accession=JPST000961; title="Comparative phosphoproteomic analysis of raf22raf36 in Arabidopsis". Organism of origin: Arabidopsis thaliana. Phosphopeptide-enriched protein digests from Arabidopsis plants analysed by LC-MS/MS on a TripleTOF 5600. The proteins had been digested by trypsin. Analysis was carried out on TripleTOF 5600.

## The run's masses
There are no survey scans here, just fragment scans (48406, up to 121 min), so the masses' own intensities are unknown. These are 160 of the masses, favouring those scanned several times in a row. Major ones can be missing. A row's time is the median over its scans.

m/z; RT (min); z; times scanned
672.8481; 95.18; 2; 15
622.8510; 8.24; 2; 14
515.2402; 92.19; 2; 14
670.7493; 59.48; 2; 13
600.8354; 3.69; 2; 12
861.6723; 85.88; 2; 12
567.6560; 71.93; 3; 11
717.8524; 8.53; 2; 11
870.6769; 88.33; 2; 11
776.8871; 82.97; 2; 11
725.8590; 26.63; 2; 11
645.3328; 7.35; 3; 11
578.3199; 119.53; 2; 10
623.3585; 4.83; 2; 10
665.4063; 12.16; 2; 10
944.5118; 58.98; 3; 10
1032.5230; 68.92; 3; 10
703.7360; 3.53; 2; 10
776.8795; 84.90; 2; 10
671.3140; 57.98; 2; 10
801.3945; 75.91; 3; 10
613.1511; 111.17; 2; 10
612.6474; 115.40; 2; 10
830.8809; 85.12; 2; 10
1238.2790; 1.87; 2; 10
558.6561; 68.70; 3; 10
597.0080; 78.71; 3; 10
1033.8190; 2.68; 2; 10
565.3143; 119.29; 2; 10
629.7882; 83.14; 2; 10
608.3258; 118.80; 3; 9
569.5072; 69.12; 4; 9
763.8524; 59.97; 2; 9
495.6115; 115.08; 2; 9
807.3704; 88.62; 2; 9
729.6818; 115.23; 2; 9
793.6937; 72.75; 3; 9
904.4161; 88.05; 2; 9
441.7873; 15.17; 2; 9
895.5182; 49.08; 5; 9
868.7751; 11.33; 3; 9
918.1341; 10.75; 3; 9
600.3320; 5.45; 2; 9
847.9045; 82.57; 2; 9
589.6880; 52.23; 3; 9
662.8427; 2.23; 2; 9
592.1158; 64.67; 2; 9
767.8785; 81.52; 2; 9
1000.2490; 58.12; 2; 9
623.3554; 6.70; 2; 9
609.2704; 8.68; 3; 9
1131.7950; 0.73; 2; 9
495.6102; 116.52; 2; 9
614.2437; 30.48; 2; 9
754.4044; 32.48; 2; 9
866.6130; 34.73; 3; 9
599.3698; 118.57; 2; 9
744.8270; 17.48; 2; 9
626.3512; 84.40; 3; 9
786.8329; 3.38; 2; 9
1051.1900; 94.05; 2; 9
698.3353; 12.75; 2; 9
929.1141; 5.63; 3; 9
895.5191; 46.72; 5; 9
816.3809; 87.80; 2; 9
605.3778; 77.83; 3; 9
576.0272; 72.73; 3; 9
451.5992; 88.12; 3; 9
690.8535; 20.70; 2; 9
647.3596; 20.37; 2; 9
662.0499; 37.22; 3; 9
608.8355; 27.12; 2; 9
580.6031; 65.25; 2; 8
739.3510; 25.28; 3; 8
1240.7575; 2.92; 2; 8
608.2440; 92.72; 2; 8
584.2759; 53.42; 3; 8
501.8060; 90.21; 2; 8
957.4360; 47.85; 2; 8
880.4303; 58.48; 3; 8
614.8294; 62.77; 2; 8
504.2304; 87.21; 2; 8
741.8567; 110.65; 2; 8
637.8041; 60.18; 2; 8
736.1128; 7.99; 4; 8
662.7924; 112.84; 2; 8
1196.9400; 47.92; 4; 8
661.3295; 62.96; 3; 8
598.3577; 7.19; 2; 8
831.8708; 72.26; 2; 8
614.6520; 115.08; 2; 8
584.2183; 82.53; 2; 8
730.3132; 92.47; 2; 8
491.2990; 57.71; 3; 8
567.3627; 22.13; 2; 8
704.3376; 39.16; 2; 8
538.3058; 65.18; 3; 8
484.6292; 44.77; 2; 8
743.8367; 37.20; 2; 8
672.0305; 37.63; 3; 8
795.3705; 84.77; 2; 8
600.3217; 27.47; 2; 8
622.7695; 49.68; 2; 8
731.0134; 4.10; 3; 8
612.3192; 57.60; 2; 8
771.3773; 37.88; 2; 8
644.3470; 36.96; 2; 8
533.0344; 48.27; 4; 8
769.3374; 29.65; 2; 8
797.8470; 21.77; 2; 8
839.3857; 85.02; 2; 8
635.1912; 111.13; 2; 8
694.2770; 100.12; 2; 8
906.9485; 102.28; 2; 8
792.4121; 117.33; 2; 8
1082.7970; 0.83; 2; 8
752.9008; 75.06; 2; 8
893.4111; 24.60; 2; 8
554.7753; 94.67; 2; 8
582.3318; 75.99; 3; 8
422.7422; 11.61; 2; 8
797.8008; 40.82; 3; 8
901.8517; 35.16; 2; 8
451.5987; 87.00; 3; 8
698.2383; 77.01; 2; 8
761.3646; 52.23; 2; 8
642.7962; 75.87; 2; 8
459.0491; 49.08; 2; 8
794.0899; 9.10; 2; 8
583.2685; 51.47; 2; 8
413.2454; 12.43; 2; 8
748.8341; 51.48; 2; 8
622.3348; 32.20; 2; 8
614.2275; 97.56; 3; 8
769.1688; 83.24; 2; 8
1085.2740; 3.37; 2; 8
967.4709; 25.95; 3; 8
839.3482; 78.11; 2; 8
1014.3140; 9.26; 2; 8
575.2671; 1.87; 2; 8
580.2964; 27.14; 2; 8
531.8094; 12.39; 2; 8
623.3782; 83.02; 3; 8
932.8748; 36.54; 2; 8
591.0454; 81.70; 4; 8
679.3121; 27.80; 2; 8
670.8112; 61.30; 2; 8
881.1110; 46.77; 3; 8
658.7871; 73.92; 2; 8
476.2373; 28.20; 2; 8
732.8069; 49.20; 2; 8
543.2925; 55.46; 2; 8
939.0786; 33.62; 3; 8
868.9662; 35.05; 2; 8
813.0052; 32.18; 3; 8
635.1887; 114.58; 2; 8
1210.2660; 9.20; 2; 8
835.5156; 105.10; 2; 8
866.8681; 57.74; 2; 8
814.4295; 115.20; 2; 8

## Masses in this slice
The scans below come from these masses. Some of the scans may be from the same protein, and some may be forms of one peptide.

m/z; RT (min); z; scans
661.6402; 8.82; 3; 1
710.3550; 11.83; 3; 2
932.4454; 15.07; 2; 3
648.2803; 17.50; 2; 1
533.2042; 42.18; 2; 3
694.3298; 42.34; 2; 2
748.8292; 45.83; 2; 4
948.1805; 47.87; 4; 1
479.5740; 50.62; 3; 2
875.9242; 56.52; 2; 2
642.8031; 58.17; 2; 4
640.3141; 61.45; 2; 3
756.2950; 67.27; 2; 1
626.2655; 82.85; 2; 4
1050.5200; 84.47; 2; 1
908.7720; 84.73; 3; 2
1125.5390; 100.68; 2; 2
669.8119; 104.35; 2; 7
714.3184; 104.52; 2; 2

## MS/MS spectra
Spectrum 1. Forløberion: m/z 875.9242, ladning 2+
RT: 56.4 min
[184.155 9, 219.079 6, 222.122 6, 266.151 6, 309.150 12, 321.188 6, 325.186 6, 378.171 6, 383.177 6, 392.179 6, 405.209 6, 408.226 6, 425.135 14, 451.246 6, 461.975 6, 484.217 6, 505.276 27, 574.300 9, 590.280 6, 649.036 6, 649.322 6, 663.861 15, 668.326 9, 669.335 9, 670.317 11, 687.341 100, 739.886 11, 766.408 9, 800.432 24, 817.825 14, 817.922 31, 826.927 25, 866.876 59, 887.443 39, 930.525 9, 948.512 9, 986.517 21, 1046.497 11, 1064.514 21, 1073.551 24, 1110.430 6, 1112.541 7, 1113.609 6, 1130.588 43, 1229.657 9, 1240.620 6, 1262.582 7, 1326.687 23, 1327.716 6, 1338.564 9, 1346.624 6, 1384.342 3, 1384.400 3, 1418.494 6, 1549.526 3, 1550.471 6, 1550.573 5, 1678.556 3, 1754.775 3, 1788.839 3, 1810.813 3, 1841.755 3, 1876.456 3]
Leading candidate: GVTS(ph)PVGSVSLPNASNGK
ID confidence: moderate, 80%
Other candidates: GVT(ph)SPVGSVSLPNASNGK (very weak, 15%)
Positional isomers that this scan does not fully resolve.
Protein: Protein CLMP1 (CLMP1, O48802)
Fragment ions (best match): internal LPN (325.186), y4 (405.209), b4 (425.135), y6 (590.280), y14++ (663.861), y7-H2O (669.335), y7-NH3 (670.317), y7 (687.341), b9-H3PO4 (766.408), y8 (800.432), precursor-H3PO4++ (826.927), y9 (887.443), y10 (986.517), b11-H2O (1046.497), b11 (1064.514), y11 (1073.551), y12 (1130.588), y13 (1229.657), y14 (1326.687), b14 (1346.624)

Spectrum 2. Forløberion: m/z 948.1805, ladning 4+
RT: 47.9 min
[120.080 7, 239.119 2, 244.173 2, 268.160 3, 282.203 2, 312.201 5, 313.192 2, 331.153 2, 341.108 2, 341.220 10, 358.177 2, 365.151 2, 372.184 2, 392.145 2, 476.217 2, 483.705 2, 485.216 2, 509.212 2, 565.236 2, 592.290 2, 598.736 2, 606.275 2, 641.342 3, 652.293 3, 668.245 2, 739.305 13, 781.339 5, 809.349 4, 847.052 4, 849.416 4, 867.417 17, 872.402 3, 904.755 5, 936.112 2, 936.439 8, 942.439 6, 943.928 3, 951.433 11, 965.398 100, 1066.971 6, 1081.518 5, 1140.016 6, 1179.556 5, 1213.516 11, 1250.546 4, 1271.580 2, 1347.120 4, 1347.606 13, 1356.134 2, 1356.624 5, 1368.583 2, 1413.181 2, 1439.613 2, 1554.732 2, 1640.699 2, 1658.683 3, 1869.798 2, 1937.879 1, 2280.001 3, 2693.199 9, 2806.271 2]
Leading candidate: DYHDHIGLPYM(ox)NSVGTADEFFLATIPESSGS(ph)PPK at M+1
ID confidence: strong, 85%
Other candidates: none of these (very weak, 15%)
Protein: Protein unc-13 homolog (PATROL1, Q8RX56)
Fragment ions: immonium F (120.080), y3 (341.220), internal DEF (392.145), b8++ (476.217), y5 (565.236), b10++ (606.275), b5 (668.245), y7 (739.305), b6 (781.339), b21+++ (809.349), b22+++ (847.052), y9-H3PO4 (867.417), y17-H2O++ (942.439), b8 (951.433), y9 (965.398), b21++ (1213.516), y12 (1250.546), b24-H2O++ (1347.120), b24-NH3++ (1347.606), b24++ (1356.134), b24++ M+1 (1356.624), b14-H2O (1640.699), b17-H2O (1869.798), b24-H2O (2693.199), b25-H2O (2806.271)

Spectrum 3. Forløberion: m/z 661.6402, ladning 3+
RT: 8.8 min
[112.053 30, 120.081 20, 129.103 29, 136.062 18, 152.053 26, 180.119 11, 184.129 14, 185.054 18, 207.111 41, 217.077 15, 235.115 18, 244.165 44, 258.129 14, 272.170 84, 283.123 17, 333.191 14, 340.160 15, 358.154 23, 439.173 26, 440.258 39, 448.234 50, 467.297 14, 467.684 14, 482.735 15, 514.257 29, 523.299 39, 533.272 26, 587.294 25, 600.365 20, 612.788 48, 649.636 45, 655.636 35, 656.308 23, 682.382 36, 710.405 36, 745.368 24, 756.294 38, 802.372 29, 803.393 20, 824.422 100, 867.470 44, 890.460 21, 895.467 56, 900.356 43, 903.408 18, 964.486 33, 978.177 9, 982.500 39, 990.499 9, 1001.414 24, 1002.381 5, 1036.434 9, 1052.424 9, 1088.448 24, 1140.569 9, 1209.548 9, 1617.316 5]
Leading candidate: DELRPVNASTGSAM(ox)VS(ph)PR
ID confidence: very strong, 99%
Protein: Zinc finger CCCH domain-containing protein 29 (At2g40140, Q9XEE6)
Fragment ions: y2 (272.170), b3 (358.154), y3 (439.173), y4-H3PO4 (440.258), b8++ (448.234), b4 (514.257), b10-H2O++ (533.272), y5-H3PO4 (587.294), precursor-H2O+++ (655.636), y7-H3PO4 (745.368), y8-H3PO4 (802.372), b7 (824.422), a8 (867.470), b8 (895.467), y8 (900.356), b9-H2O (964.486), b9 (982.500), y9 (1001.414), y10 (1088.448), b11 (1140.569)

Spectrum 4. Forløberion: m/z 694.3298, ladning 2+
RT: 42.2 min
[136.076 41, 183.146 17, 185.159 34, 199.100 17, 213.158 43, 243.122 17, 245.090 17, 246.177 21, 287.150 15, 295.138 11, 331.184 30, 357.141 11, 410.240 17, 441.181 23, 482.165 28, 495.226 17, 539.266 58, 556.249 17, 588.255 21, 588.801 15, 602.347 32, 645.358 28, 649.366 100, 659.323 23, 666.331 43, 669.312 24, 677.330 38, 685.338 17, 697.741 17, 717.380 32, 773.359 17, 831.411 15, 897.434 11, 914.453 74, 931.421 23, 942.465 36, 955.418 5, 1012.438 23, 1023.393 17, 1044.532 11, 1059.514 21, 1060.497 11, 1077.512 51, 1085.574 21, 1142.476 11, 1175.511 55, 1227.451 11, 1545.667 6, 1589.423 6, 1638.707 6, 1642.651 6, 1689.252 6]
Leading candidate: LVYT(ph)NDGGEIVK
ID confidence: very strong, 99%
Protein: Ferredoxin--NADP reductase, leaf isozyme 1, chloroplastic (LFNR1, Q9FKW6)
Fragment ions: immonium Y (136.076), b2 (213.158), y2 (246.177), y10-H3PO4++ (539.266), y10++ (588.255), y11-H3PO4++ (588.801), y6 (602.347), y7 (717.380), y8 (831.411), y9-H3PO4 (914.453), b9-H3PO4 (931.421), y9 (1012.438), y10-H3PO4 (1077.512), b10 (1142.476), y10 (1175.511)

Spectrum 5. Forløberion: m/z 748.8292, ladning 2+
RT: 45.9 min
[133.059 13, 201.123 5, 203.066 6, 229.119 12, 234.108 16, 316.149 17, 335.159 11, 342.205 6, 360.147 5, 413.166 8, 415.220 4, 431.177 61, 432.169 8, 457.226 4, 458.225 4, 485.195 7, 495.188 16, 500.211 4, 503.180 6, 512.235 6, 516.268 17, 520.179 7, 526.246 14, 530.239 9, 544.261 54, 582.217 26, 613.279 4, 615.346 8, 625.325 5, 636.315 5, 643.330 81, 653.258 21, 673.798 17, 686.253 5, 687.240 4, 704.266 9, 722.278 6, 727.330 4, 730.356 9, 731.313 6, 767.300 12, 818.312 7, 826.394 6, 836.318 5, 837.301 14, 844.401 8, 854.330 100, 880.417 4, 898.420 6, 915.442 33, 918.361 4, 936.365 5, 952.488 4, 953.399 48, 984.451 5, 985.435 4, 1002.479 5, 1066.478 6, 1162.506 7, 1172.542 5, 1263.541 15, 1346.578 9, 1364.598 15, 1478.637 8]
Leading candidate: SDLDIVSNASC(cam)TTN
ID confidence: very strong, 99%
Protein: Glyceraldehyde-3-phosphate dehydrogenase GAPC2, cytosolic (GAPC2, Q9FX54) (or a close relative)
Fragment ions: y1 (133.059), internal DL-CO (201.123), b2 (203.066), internal DL (229.119), y2 (234.108), b3 (316.149), y3 (335.159), internal LDI (342.205), b4-H2O (413.166), internal DIVS (415.220), b4 (431.177), internal DLDI (457.226), y4 (495.188), a5 (516.268), b5-H2O (526.246), b5 (544.261), y5 (582.217), b6-H2O (625.325), b6 (643.330), y6 (653.258), b7 (730.356), y7 (767.300), b8-H2O (826.394), y8-H2O (836.318), y8-NH3 (837.301), b8 (844.401), y8 (854.330), b9-NH3 (898.420), b9 (915.442), y9-NH3 (936.365), y9 (953.399), b10-H2O (984.451), b10-NH3 (985.435), b10 (1002.479), y10 (1066.478), b11 (1162.506), b12 (1263.541), b13-H2O (1346.578), b13 (1364.598)

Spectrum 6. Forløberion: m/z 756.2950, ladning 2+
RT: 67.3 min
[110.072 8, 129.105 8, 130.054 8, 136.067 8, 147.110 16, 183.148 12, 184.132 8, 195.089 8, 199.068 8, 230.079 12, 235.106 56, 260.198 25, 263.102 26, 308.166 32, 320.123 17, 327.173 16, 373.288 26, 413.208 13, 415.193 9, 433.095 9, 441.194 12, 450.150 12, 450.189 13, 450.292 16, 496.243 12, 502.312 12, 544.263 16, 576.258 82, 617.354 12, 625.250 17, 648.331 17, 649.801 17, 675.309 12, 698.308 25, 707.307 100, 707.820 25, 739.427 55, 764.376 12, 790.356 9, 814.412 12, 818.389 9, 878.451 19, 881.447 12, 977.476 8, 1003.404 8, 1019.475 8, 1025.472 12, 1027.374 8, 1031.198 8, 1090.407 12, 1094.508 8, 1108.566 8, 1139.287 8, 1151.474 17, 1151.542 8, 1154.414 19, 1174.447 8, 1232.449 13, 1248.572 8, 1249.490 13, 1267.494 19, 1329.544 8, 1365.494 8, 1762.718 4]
Leading candidate: DFGS(ph)M(ox)NM(ox)DELLK
ID confidence: very strong, 99%
Protein: ABSCISIC ACID-INSENSITIVE 5-like protein 4 (ABF1, Q9M7Q5) (or a close relative)
Fragment ions: a2 (235.106), y2 (260.198), b2 (263.102), b3 (320.123), y3 (373.288), y10-H3PO4++ (576.258), y5 (617.354), y10++ (625.250), y11-H3PO4++ (649.801), precursor-H3PO4++ (707.307), y6 (764.376), y7 (878.451), y8 (1025.472), y9-H3PO4 (1094.508), b9 (1139.287), b10-H3PO4 (1154.414), y9-H2O (1174.447), y10-NH3 (1232.449), y10 (1249.490), b11-H3PO4 (1267.494), b11 (1365.494)

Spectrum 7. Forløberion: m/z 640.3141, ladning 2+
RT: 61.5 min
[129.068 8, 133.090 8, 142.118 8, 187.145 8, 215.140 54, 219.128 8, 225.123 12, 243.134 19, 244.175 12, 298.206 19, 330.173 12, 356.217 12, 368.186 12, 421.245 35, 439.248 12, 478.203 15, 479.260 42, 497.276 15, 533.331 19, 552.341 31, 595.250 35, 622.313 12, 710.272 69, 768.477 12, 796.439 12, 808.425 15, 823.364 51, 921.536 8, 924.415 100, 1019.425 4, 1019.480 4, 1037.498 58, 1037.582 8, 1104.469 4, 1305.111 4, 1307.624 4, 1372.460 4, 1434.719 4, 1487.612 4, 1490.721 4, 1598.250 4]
Leading candidate: EIITLDPSS(ph)PK
ID confidence: moderate, 70%
Other candidates: EIITLDPS(ph)SPK (very weak, 30%)
Positional isomers that this scan does not fully resolve.
Protein: RRM domain-containing protein (AXX17_At1g61970, A0A178WJ97)
Fragment ions (best match): a2 (215.140), b2-H2O (225.123), b2 (243.134), b3 (356.217), b4-H2O (439.248), y5-H3PO4 (497.276), b5-H2O (552.341), y5 (595.250), y6 (710.272), y7 (823.364), y8 (924.415), y9-H2O (1019.480), y9 (1037.498)

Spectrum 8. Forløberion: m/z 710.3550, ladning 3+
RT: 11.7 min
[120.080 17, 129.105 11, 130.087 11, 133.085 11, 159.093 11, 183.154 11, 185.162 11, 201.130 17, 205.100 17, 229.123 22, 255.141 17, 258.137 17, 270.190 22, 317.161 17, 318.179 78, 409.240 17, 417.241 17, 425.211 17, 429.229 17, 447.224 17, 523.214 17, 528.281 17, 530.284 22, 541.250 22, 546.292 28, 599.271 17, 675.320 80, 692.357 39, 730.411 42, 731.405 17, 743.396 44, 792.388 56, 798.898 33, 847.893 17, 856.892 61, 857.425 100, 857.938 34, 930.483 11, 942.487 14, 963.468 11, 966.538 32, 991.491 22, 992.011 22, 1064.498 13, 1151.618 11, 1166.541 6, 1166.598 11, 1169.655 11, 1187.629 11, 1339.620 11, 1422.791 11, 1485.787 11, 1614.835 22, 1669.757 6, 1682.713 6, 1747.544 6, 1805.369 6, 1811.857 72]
Leading candidate: FGIVEGLM(ox)TTVHSIT(ph)ATQK
ID confidence: weak, 45%
Other candidates: FGIVEGLM(ox)TTVHSITAT(ph)QK (weak, 40%); FGIVEGLM(ox)TTVHS(ph)ITATQK (very weak, 5%)
Positional isomers that this scan does not fully resolve.
Protein: Glyceraldehyde-3-phosphate dehydrogenase GAPC2, cytosolic (GAPC2, Q9FX54) (or a close relative)
Fragment ions (best match): immonium F (120.080), y1-NH3 (130.087), b2 (205.100), b3 (318.179), internal TVHS (425.211), b5-H2O (528.281), y5-H3PO4 (530.284), b5 (546.292), y7-H3PO4 (730.411), y14-H3PO4++ (743.396), y14++ (792.388), y15-H2O++ (847.893), y15++ (856.892), y18-H3PO4++ (942.487), y9-H3PO4 (966.538), y18++ (991.491), y9 (1064.498), y14-H3PO4 (1485.787), y15-H3PO4 (1614.835), y16 (1811.857)

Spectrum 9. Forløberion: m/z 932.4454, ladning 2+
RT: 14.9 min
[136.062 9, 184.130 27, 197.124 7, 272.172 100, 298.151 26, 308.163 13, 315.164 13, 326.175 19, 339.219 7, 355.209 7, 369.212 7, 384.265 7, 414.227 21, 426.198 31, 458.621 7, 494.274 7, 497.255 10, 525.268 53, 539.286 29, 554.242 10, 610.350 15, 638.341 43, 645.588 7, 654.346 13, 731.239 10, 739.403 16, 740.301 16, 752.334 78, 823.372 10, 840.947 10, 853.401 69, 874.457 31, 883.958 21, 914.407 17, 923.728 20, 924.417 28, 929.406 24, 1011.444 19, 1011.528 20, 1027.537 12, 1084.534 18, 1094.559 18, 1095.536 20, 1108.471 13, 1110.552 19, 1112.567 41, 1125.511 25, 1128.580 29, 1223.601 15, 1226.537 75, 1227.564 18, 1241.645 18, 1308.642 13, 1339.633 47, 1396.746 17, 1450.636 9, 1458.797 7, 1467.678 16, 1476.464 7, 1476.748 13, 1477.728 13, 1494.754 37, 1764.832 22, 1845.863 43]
Leading candidate: VPEAQITNSATPTTT(ph)PR
ID confidence: strong, 95%
Protein: SAP domain-containing protein (AXX17_At4g45060, A0A178V0X9)
Fragment ions: y2 (272.172), b3-H2O (308.163), b3 (326.175), y3-H3PO4 (355.209), internal PEAQ (426.198), b5 (525.268), internal PEAQI (539.286), y4 (554.242), b6 (638.341), y6-H3PO4 (654.346), b7 (739.403), y6 (752.334), y8 (924.417), y9 (1011.444), b10 (1011.528), y10-H3PO4 (1027.537), b11-H2O (1094.559), b11-NH3 (1095.536), y10-NH3 (1108.471), b11 (1112.567), y10 (1125.511), y11-H3PO4 (1128.580), y11 (1226.537), y12-H3PO4 (1241.645), y12 (1339.633), y13-NH3 (1450.636), y13 (1467.678), b15-H3PO4 (1494.754), y16 (1764.832)

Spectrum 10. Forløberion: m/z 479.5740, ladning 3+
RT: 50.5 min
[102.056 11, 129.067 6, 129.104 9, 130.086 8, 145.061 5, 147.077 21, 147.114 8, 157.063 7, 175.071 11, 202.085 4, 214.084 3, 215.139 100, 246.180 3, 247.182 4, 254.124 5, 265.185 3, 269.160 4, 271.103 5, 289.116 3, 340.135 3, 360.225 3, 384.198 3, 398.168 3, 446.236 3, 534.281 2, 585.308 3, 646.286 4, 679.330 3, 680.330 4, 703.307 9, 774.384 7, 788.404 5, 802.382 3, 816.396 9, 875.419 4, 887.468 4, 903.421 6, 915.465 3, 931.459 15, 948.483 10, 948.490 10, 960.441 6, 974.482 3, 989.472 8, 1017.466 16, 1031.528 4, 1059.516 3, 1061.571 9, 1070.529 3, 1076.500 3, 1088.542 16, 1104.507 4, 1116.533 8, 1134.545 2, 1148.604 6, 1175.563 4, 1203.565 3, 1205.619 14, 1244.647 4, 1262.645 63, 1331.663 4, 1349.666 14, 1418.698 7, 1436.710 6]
Leading candidate: SSGGSIGGRGSSSGGVK
ID confidence: very strong, 99%
Protein: Keratin, type II cytoskeletal 1 (KRT1, P04264, Homo sapiens) (or a close relative), a common contaminant
Fragment ions: y1-H2O (129.104), y1-NH3 (130.086), internal SG (145.061), a2 (147.077), y1 (147.114), b2-H2O (157.063), b2 (175.071), b3-H2O (214.084), y2 (246.180), b4-H2O (271.103), b4 (289.116), y4 (360.225), y10++ (446.236), y6 (534.281), a10 (788.404), b10 (816.396), b11 (903.421), y11-NH3 (931.459), y11 (948.483), y12 (1061.571), y13 (1148.604), y14 (1205.619), y15-H2O (1244.647), y15 (1262.645), y16-H2O (1331.663), y16 (1349.666), precursor (1436.710)

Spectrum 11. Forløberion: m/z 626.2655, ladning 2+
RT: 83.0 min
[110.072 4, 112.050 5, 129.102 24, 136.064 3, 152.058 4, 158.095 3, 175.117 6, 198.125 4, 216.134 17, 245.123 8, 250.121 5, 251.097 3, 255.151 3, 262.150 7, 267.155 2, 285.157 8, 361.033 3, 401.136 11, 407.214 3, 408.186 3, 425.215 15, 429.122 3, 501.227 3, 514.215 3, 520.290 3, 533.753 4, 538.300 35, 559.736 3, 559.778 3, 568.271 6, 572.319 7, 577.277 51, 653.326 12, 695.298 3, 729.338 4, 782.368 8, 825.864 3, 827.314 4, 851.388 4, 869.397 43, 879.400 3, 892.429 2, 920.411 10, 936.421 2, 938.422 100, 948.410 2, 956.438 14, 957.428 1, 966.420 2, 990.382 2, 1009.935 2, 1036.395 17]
Leading candidate: SKS(ph)SEDIYSR
ID confidence: strong, 95%
Protein: ADP-ribosylation factor GTPase-activating protein AGD7 (AGD7, O80925)
Fragment ions: y1-NH3 (158.095), y1 (175.117), b2-H2O (198.125), b2 (216.134), y2-NH3 (245.123), y2 (262.150), b3-H3PO4 (285.157), y3-NH3 (408.186), y3 (425.215), b5-H3PO4 (501.227), y4-H2O (520.290), y9-H3PO4++ (533.753), y4 (538.300), precursor-H3PO4++ (577.277), y5 (653.326), b7-H3PO4 (729.338), y6 (782.368), b7 (827.314), y7-H2O (851.388), y7 (869.397), y8-H3PO4 (938.422), b8 (990.382), y8 (1036.395)

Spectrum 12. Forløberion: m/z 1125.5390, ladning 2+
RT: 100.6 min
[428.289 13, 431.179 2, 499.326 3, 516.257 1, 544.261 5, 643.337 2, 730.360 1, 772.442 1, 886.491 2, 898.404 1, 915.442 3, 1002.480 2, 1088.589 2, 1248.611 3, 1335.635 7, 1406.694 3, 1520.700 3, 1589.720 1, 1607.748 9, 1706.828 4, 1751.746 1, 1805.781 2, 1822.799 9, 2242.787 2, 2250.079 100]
Relative to scan 5, this peptide measures about 753.42 Da heavier. Recurring here: scan 5's b4, b5, b6, b7, b9 and b10. Shifted by that mass: that scan's y1 to 886.491 (y8 here), y3 to 1088.589 (y10 here), y4 to 1248.611 (y11 here), y5 to 1335.635 (y12 here), y6 to 1406.694 (y13 here).
Leading candidate: SDLDIVSNASC(cam)TTNC(cam)LAPLAK
ID confidence: very strong, 99%
Protein: Glyceraldehyde-3-phosphate dehydrogenase GAPC2, cytosolic (GAPC2, Q9FX54) (or a close relative)
Fragment ions: y4 (428.289), b4 (431.179), y5 (499.326), b5 (544.261), b6 (643.337), b7 (730.360), y7 (772.442), y8 (886.491), b9-NH3 (898.404), b9 (915.442), b10 (1002.480), y10 (1088.589), y11 (1248.611), y12 (1335.635), y13 (1406.694), y14 (1520.700), y15-H2O (1589.720), y15 (1607.748), y16 (1706.828), b16 (1751.746), b17-NH3 (1805.781), b17 (1822.799), precursor (2250.079)

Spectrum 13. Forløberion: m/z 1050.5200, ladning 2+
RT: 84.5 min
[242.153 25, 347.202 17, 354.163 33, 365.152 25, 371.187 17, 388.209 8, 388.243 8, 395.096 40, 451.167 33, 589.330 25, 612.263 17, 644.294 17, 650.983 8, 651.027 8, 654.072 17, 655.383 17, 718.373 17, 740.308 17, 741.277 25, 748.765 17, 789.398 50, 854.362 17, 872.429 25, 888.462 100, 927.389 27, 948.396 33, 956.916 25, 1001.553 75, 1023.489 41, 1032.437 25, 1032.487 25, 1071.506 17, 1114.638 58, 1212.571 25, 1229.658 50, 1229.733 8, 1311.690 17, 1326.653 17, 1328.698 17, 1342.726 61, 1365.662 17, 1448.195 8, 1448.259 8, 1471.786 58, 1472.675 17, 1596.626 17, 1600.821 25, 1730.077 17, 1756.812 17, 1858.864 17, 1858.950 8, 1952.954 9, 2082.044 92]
Leading candidate: QLEEEEIDIIVAEIEAEK
ID confidence: strong, 90%
Protein: Proteasome subunit alpha type-7-A (PAD1, P30186)
Fragment ions: b2 (242.153), b3-NH3 (354.163), b3 (371.187), y5 (589.330), b5-NH3 (612.263), y6 (718.373), b6-H2O (740.308), y7 (789.398), b7-NH3 (854.362), y8 (888.462), y9 (1001.553), y10 (1114.638), y11 (1229.658), b11 (1311.690), y12 (1342.726), b12-NH3 (1365.662), y13 (1471.786), y14 (1600.821), y16 (1858.950)

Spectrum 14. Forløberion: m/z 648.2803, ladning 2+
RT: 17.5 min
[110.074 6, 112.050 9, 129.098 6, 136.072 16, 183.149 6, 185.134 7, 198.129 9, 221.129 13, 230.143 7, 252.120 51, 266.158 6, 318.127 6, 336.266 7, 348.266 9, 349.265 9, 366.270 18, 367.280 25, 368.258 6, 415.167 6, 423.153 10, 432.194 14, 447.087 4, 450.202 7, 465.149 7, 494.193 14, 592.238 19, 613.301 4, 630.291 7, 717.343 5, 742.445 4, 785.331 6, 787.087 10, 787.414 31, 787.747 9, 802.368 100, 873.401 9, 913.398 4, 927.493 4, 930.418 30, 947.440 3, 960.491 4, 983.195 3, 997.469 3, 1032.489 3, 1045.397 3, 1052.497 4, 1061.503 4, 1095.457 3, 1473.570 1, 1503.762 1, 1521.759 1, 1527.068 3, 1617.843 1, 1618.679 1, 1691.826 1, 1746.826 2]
Leading candidate: DSYGAPLC(cam)PC(cam)R
ID confidence: very strong, 99%
Protein: Ferredoxin-thioredoxin reductase catalytic chain, chloroplastic (FTRC, Q9SJ89)
Fragment ions: y2-NH3 (318.127), b4 (423.153), y3 (432.194), b5 (494.193), y4 (592.238), y6-NH3 (785.331), y6 (802.368), y7 (873.401), y8-NH3 (913.398), y8 (930.418)

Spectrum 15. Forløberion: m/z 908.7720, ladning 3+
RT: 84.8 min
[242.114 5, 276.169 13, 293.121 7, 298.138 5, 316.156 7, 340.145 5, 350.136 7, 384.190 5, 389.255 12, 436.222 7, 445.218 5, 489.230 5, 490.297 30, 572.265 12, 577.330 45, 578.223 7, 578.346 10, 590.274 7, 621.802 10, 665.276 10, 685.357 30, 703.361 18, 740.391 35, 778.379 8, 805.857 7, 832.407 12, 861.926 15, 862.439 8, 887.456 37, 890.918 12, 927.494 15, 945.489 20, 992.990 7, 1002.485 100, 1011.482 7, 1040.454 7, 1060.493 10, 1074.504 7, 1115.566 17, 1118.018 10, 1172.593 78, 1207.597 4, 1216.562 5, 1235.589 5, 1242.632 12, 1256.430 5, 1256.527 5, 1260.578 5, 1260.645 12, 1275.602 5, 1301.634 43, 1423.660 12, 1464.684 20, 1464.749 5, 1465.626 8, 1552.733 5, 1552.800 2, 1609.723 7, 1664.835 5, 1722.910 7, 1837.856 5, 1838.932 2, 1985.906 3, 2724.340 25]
Leading candidate: STAQTTIEIDSLYEGIDFYSTITR
ID confidence: strong, 90%
Protein: Heat shock 70 kDa protein 1 (HSP70-1, P22953)
Fragment ions: b3-H2O (242.114), y2 (276.169), internal YEG (350.136), y3 (389.255), b5 (489.230), y4 (490.297), b6-H2O (572.265), y5 (577.330), b6 (590.274), b7-H2O (685.357), b7 (703.361), y6 (740.391), b8 (832.407), y7 (887.456), b9-H2O (927.494), b9 (945.489), y8 (1002.485), y17++ (1011.482), y9 (1115.566), y10 (1172.593), b12-H2O (1242.632), b12 (1260.645), y11 (1301.634), y12 (1464.684), b14 (1552.733), y14 (1664.835), b17 (1837.856)

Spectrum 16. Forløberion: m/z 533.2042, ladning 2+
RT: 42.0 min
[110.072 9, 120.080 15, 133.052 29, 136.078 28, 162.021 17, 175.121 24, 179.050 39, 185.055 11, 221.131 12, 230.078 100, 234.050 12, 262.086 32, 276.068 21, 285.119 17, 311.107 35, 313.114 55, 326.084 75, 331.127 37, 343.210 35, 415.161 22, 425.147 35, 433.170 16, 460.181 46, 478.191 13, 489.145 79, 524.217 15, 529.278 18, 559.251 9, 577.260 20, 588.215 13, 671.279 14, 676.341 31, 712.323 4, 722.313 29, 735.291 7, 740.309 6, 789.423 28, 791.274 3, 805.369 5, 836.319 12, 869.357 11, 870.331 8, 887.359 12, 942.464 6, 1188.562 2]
Leading candidate: DNTFVYM(ox)C(cam)
ID confidence: very strong, 99%
Protein: Ferredoxin--NADP reductase, leaf isozyme 1, chloroplastic (LFNR1, Q9FKW6) (or a close relative)
Fragment ions: immonium F (120.080), immonium Y (136.078), y1 (179.050), b2 (230.078), y2-CH4SO (262.086), internal YM(ox) (311.107), b3-H2O (313.114), y2 (326.084), b3 (331.127), y3-CH4SO (425.147), b4-H2O (460.181), b4 (478.191), y3 (489.145), y4-CH4SO (524.217), b5-H2O (559.251), b5 (577.260), y4 (588.215), b6-H2O (722.313), y5 (735.291), y6 (836.319), b7-H2O (869.357), b7-NH3 (870.331), b7 (887.359)

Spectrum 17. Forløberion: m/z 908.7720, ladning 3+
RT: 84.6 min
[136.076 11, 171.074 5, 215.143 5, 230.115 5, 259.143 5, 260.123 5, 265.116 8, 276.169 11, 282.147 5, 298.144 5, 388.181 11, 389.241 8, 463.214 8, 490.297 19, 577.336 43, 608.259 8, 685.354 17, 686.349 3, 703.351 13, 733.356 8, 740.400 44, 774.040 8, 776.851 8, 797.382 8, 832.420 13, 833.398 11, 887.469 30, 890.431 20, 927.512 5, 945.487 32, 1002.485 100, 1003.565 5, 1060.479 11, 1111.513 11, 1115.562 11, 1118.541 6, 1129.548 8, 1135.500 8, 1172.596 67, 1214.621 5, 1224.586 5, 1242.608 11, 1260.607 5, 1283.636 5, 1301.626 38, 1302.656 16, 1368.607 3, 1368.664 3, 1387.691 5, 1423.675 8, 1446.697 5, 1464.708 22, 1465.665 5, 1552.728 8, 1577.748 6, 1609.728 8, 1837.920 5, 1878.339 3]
The same precursor as scan 15 and at about the same time. Recurring here: scan 15's y5, y6, y7, y8, y9, y10, y11 and y12.
Leading candidate: STAQTTIEIDSLYEGIDFYSTITR
ID confidence: strong, 90%
Protein: Heat shock 70 kDa protein 1 (HSP70-1, P22953)
Fragment ions: immonium Y (136.076), b2-H2O (171.074), internal QT (230.115), y2-NH3 (259.143), b3 (260.123), y2 (276.169), b4 (388.181), internal LYEG (463.214), y4 (490.297), y5 (577.336), b7-H2O (685.354), b7-NH3 (686.349), b7 (703.351), y6 (740.400), b8 (832.420), y7 (887.469), y15++ (890.431), b9 (945.487), y8 (1002.485), y9 (1115.562), y19++ (1118.541), b11-H2O (1129.548), y10 (1172.596), y21-NH3++ (1224.586), b12-H2O (1242.608), b12 (1260.607), y11-H2O (1283.636), y11 (1301.626), b13 (1423.675), y12-H2O (1446.697), y12 (1464.708), b14 (1552.728), b15 (1609.728)

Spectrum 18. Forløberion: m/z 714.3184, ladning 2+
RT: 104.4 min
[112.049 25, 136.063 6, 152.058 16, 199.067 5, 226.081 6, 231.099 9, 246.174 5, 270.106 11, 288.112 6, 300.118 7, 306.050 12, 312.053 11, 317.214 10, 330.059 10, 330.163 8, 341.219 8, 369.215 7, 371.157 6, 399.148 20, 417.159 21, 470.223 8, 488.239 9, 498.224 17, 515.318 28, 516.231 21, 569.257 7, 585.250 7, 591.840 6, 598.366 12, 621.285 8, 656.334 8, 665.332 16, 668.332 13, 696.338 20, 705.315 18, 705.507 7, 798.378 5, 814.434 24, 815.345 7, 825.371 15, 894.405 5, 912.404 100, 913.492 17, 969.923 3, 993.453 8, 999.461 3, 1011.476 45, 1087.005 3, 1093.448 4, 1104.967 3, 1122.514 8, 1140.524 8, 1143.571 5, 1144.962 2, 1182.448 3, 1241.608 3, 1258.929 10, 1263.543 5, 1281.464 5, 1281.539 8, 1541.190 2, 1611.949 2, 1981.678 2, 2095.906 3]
Leading candidate: ADTEVSET(ph)PTAVK
ID confidence: very strong, 99%
Protein: Eukaryotic translation initiation factor 4B2 (EIF4B2, Q9SAD7)
Fragment ions: internal TE (231.099), b3-H2O (270.106), y3 (317.214), internal TEV (330.163), internal PTAV (369.215), b4-H2O (399.148), b4 (417.159), b5-H2O (498.224), y5 (515.318), b5 (516.231), b6-H2O (585.250), y6-H3PO4 (598.366), y11++ (621.285), precursor-H3PO4++ (665.332), y6 (696.338), precursor-H2O++ (705.315), y8-H3PO4 (814.434), b8-H3PO4 (815.345), y7 (825.371), y8-H2O (894.405), y8 (912.404), y9-H3PO4 (913.492), y9-H2O (993.453), y9 (1011.476), y10-H2O (1122.514), y10 (1140.524), y11-H3PO4 (1143.571), b11 (1182.448), b12 (1281.539)

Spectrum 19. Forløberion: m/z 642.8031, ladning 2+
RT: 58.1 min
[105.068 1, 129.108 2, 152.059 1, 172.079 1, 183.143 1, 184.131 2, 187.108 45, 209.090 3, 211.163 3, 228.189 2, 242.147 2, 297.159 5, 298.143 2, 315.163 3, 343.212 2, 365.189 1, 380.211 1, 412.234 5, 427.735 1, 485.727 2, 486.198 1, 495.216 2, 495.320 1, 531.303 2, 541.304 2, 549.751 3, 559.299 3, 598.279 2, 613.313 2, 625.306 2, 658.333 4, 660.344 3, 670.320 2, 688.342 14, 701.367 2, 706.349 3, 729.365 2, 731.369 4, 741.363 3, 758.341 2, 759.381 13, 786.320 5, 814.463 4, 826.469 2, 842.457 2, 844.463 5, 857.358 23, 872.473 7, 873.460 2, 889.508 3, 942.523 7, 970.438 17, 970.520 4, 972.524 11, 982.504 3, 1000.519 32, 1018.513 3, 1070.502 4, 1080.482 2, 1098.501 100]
Leading candidate: RVSS(ph)FEALQPA
ID confidence: strong, 90%
Other candidates: RVS(ph)SFEALQPA (very weak, 5%)
Positional isomers that this scan does not fully resolve.
Protein: Uncharacterized protein (AN1_LOCUS6532, A0A654EU67)
Fragment ions (best match): y2 (187.108), y3-NH3 (298.143), y3 (315.163), b3 (343.212), b4-H3PO4 (412.234), b8++ (485.727), b9++ (549.751), b5-H3PO4 (559.299), b10++ (598.279), b6-H3PO4 (688.342), b7-H3PO4 (759.381), b6 (786.320), b7 (857.358), b8-H3PO4 (872.473), b8 (970.438), b9-H3PO4 (1000.519), a9 (1070.502), b9-H2O (1080.482), b9 (1098.501)

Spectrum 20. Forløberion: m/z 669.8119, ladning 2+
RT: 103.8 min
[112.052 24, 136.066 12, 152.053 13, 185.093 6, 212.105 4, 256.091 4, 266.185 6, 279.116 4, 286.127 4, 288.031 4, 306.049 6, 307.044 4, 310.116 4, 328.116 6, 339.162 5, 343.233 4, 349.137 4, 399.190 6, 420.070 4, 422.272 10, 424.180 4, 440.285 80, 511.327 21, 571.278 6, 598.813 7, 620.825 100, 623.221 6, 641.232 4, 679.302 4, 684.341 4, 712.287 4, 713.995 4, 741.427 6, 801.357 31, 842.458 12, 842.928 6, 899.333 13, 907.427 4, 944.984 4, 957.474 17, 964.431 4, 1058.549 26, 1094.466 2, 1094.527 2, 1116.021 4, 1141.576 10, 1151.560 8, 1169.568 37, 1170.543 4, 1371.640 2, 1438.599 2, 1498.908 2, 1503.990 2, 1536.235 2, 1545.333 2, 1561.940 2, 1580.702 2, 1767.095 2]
Leading candidate: VT(ph)TDTTEAPPVK
ID confidence: strong, 95%
Protein: Ferredoxin--NADP reductase, leaf isozyme 1, chloroplastic (LFNR1, Q9FKW6)
Fragment ions: y3 (343.233), b4-H3PO4 (399.190), y4-H2O (422.272), y4 (440.285), y5 (511.327), precursor-H3PO4++ (620.825), y7 (741.427), b8-H3PO4 (801.357), y8 (842.458), b8 (899.333), y9 (957.474), y10 (1058.549), b11-H3PO4 (1094.527), y11-H3PO4 (1141.576)

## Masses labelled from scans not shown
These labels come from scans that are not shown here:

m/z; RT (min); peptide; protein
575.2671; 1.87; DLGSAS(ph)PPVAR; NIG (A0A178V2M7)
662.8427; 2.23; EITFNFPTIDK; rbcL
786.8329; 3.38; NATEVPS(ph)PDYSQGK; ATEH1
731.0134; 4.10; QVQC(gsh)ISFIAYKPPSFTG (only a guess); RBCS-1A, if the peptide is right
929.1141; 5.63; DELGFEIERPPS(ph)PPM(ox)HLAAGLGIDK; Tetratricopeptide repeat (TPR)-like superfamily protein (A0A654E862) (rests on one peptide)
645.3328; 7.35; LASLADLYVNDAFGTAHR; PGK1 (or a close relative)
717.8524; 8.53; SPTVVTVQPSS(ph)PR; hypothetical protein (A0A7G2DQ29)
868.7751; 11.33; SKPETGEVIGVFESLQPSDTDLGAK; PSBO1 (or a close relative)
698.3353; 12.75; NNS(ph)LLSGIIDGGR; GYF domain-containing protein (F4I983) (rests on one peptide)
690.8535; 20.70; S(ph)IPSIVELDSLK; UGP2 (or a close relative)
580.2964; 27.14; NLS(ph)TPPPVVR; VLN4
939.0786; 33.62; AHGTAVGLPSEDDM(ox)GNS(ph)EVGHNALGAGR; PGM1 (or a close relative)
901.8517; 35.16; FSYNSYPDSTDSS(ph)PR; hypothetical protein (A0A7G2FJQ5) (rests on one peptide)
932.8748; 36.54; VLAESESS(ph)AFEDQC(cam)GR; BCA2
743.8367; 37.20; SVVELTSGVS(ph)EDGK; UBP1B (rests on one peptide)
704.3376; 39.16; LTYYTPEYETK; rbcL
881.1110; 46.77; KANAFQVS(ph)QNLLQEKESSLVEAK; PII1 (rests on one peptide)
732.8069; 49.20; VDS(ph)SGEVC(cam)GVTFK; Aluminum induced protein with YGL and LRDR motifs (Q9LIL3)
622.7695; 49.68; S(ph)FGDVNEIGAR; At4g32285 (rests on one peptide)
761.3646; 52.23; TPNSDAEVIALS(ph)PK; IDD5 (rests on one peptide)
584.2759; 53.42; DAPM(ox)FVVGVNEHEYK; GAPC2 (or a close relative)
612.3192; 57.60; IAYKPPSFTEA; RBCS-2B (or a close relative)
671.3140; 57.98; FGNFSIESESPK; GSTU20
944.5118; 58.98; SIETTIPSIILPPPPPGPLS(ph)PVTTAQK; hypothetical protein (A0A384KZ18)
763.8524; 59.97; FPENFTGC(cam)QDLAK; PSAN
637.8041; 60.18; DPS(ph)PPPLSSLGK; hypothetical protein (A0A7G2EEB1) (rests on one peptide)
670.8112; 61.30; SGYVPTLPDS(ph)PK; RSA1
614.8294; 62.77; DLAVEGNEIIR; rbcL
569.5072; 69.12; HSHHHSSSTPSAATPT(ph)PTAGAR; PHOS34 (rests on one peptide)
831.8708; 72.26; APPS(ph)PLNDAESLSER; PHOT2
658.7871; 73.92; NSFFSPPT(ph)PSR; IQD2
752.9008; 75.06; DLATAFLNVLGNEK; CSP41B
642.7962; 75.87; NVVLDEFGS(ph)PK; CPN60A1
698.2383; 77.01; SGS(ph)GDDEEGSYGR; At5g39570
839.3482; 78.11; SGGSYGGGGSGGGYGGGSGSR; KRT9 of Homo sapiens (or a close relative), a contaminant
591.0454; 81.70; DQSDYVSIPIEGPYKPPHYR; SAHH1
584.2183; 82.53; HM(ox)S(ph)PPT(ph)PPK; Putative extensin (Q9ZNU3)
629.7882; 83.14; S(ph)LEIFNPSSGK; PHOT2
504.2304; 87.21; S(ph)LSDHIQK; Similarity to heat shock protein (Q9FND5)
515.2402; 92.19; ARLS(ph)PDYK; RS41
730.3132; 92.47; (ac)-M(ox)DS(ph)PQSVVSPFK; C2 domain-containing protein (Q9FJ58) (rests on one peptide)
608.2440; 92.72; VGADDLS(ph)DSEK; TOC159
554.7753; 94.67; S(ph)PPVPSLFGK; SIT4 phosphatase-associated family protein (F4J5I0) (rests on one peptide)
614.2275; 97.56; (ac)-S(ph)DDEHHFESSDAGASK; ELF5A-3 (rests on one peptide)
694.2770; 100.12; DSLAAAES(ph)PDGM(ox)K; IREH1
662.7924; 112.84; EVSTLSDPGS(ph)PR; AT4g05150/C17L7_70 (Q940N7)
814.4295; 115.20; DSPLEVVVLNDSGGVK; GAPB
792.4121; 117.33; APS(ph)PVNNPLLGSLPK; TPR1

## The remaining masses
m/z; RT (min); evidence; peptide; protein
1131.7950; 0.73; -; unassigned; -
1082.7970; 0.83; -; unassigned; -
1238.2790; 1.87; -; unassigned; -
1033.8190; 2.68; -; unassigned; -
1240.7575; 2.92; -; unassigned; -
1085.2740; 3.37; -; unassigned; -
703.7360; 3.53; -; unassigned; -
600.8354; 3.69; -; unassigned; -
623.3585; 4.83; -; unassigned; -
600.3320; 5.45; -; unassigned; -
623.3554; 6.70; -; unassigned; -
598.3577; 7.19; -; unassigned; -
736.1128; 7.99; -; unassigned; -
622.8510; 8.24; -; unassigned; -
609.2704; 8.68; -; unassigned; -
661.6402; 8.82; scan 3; DELRPVNASTGSAM(ox)VS(ph)PR; At2g40140
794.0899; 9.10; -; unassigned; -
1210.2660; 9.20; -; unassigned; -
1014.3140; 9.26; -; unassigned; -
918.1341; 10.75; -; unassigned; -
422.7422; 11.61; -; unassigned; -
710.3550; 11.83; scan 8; FGIVEGLM(ox)TTVHSIT(ph)ATQK (site uncertain); GAPC2 (or a close relative)
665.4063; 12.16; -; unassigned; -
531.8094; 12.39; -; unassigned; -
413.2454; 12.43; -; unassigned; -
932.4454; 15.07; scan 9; VPEAQITNSATPTTT(ph)PR; SAP domain-containing protein (A0A178V0X9)
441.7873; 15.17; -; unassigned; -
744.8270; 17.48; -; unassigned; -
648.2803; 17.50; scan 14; DSYGAPLC(cam)PC(cam)R; FTRC
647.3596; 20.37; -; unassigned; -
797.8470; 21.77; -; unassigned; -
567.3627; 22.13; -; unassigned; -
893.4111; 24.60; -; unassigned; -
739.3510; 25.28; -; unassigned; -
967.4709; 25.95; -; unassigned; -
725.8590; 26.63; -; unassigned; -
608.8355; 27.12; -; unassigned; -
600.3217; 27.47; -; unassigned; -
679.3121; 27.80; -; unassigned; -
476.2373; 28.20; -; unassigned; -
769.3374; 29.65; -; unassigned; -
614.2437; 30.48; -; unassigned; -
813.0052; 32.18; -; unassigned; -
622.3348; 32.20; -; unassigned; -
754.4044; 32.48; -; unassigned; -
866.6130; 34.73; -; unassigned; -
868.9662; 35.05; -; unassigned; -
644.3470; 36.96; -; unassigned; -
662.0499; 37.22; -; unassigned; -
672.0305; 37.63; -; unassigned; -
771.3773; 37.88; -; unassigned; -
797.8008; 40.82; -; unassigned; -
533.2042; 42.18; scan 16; DNTFVYM(ox)C(cam); LFNR1 (or a close relative)
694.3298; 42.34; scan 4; LVYT(ph)NDGGEIVK; LFNR1
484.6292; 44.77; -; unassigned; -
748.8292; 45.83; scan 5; SDLDIVSNASC(cam)TTN; GAPC2 (or a close relative)
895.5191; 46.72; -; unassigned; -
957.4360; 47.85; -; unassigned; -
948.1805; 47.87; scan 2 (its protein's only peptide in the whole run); DYHDHIGLPYM(ox)NSVGTADEFFLATIPESSGS(ph)PPK at M+1; PATROL1 (rests on one peptide)
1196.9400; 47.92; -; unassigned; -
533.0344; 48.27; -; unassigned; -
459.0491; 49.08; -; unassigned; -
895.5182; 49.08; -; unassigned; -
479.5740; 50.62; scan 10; SSGGSIGGRGSSSGGVK; KRT1 of Homo sapiens (or a close relative), a contaminant
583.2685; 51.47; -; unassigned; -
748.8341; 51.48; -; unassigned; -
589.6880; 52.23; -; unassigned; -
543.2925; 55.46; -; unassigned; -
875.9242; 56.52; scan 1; GVTS(ph)PVGSVSLPNASNGK (site uncertain); CLMP1
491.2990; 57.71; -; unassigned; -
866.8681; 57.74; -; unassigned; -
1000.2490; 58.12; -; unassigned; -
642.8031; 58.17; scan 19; RVSS(ph)FEALQPA (site uncertain); Uncharacterized protein (A0A654EU67)
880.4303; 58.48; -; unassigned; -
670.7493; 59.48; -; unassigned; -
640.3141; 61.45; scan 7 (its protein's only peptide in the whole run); EIITLDPSS(ph)PK (site uncertain); RRM domain-containing protein (A0A178WJ97) (rests on one peptide)
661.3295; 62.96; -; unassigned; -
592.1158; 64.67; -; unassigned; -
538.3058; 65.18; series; probably a PEG-type polymer or detergent, in a series with steps of C2H4O; -
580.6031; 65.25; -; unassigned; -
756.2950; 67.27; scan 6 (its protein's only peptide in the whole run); DFGS(ph)M(ox)NM(ox)DELLK; ABF1 (or a close relative) (rests on one peptide)
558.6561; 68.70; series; probably a PEG-type polymer or detergent, in a series with steps of C2H4O; -
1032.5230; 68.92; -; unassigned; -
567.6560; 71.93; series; probably a PEG-type polymer or detergent, in a series with steps of C2H4O; -
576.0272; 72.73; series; probably a PEG-type polymer or detergent, in a series with steps of C2H4O; -
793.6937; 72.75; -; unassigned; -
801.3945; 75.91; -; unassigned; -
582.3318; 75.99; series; probably a PEG-type polymer or detergent, in a series with steps of C2H4O; -
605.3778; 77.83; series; probably a PEG-type polymer or detergent, in a series with steps of C2H4O; -
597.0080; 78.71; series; probably a PEG-type polymer or detergent, in a series with steps of C2H4O; -
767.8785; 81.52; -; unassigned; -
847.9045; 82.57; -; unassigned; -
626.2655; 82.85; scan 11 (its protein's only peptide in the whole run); SKS(ph)SEDIYSR; AGD7 (rests on one peptide)
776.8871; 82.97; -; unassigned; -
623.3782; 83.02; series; probably a PEG-type polymer or detergent, in a series with steps of C2H4O; -
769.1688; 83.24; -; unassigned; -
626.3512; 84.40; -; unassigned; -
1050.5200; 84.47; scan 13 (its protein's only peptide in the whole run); QLEEEEIDIIVAEIEAEK; PAD1 (rests on one peptide)
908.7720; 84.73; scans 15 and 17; STAQTTIEIDSLYEGIDFYSTITR; HSP70-1
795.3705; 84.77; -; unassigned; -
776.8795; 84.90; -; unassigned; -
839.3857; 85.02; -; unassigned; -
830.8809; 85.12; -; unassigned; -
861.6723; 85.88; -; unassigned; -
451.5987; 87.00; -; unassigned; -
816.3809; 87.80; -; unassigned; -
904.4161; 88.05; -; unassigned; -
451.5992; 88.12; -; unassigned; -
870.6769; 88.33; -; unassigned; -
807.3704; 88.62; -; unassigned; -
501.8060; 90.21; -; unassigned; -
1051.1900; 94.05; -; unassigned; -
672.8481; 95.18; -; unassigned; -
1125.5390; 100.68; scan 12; SDLDIVSNASC(cam)TTNC(cam)LAPLAK; GAPC2 (or a close relative)
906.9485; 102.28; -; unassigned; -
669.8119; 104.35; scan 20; VT(ph)TDTTEAPPVK; LFNR1
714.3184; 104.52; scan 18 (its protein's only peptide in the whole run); ADTEVSET(ph)PTAVK; EIF4B2 (rests on one peptide)
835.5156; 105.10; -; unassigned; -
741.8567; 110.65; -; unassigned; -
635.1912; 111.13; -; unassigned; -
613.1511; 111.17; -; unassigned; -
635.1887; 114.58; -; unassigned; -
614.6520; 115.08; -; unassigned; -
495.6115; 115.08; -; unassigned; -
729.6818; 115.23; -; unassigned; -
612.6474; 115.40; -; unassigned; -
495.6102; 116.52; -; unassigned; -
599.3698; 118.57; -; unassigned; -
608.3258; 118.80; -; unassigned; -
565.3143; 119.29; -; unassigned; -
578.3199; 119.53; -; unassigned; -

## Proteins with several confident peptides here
- Scans 4, 16 and 20: 3 peptides of Ferredoxin--NADP reductase, leaf isozyme 1, chloroplastic (LFNR1, Q9FKW6). These scans cover residues 50-61, 164-175 and 311-318 of its 360 residues. 1 of the peptides could also come from a close relative.
- Scans 5, 8 and 12: 3 peptides of Glyceraldehyde-3-phosphate dehydrogenase GAPC2, cytosolic (GAPC2, Q9FX54). These scans cover residues 146-166 and 172-190 of its 338 residues. Each could also come from a close relative.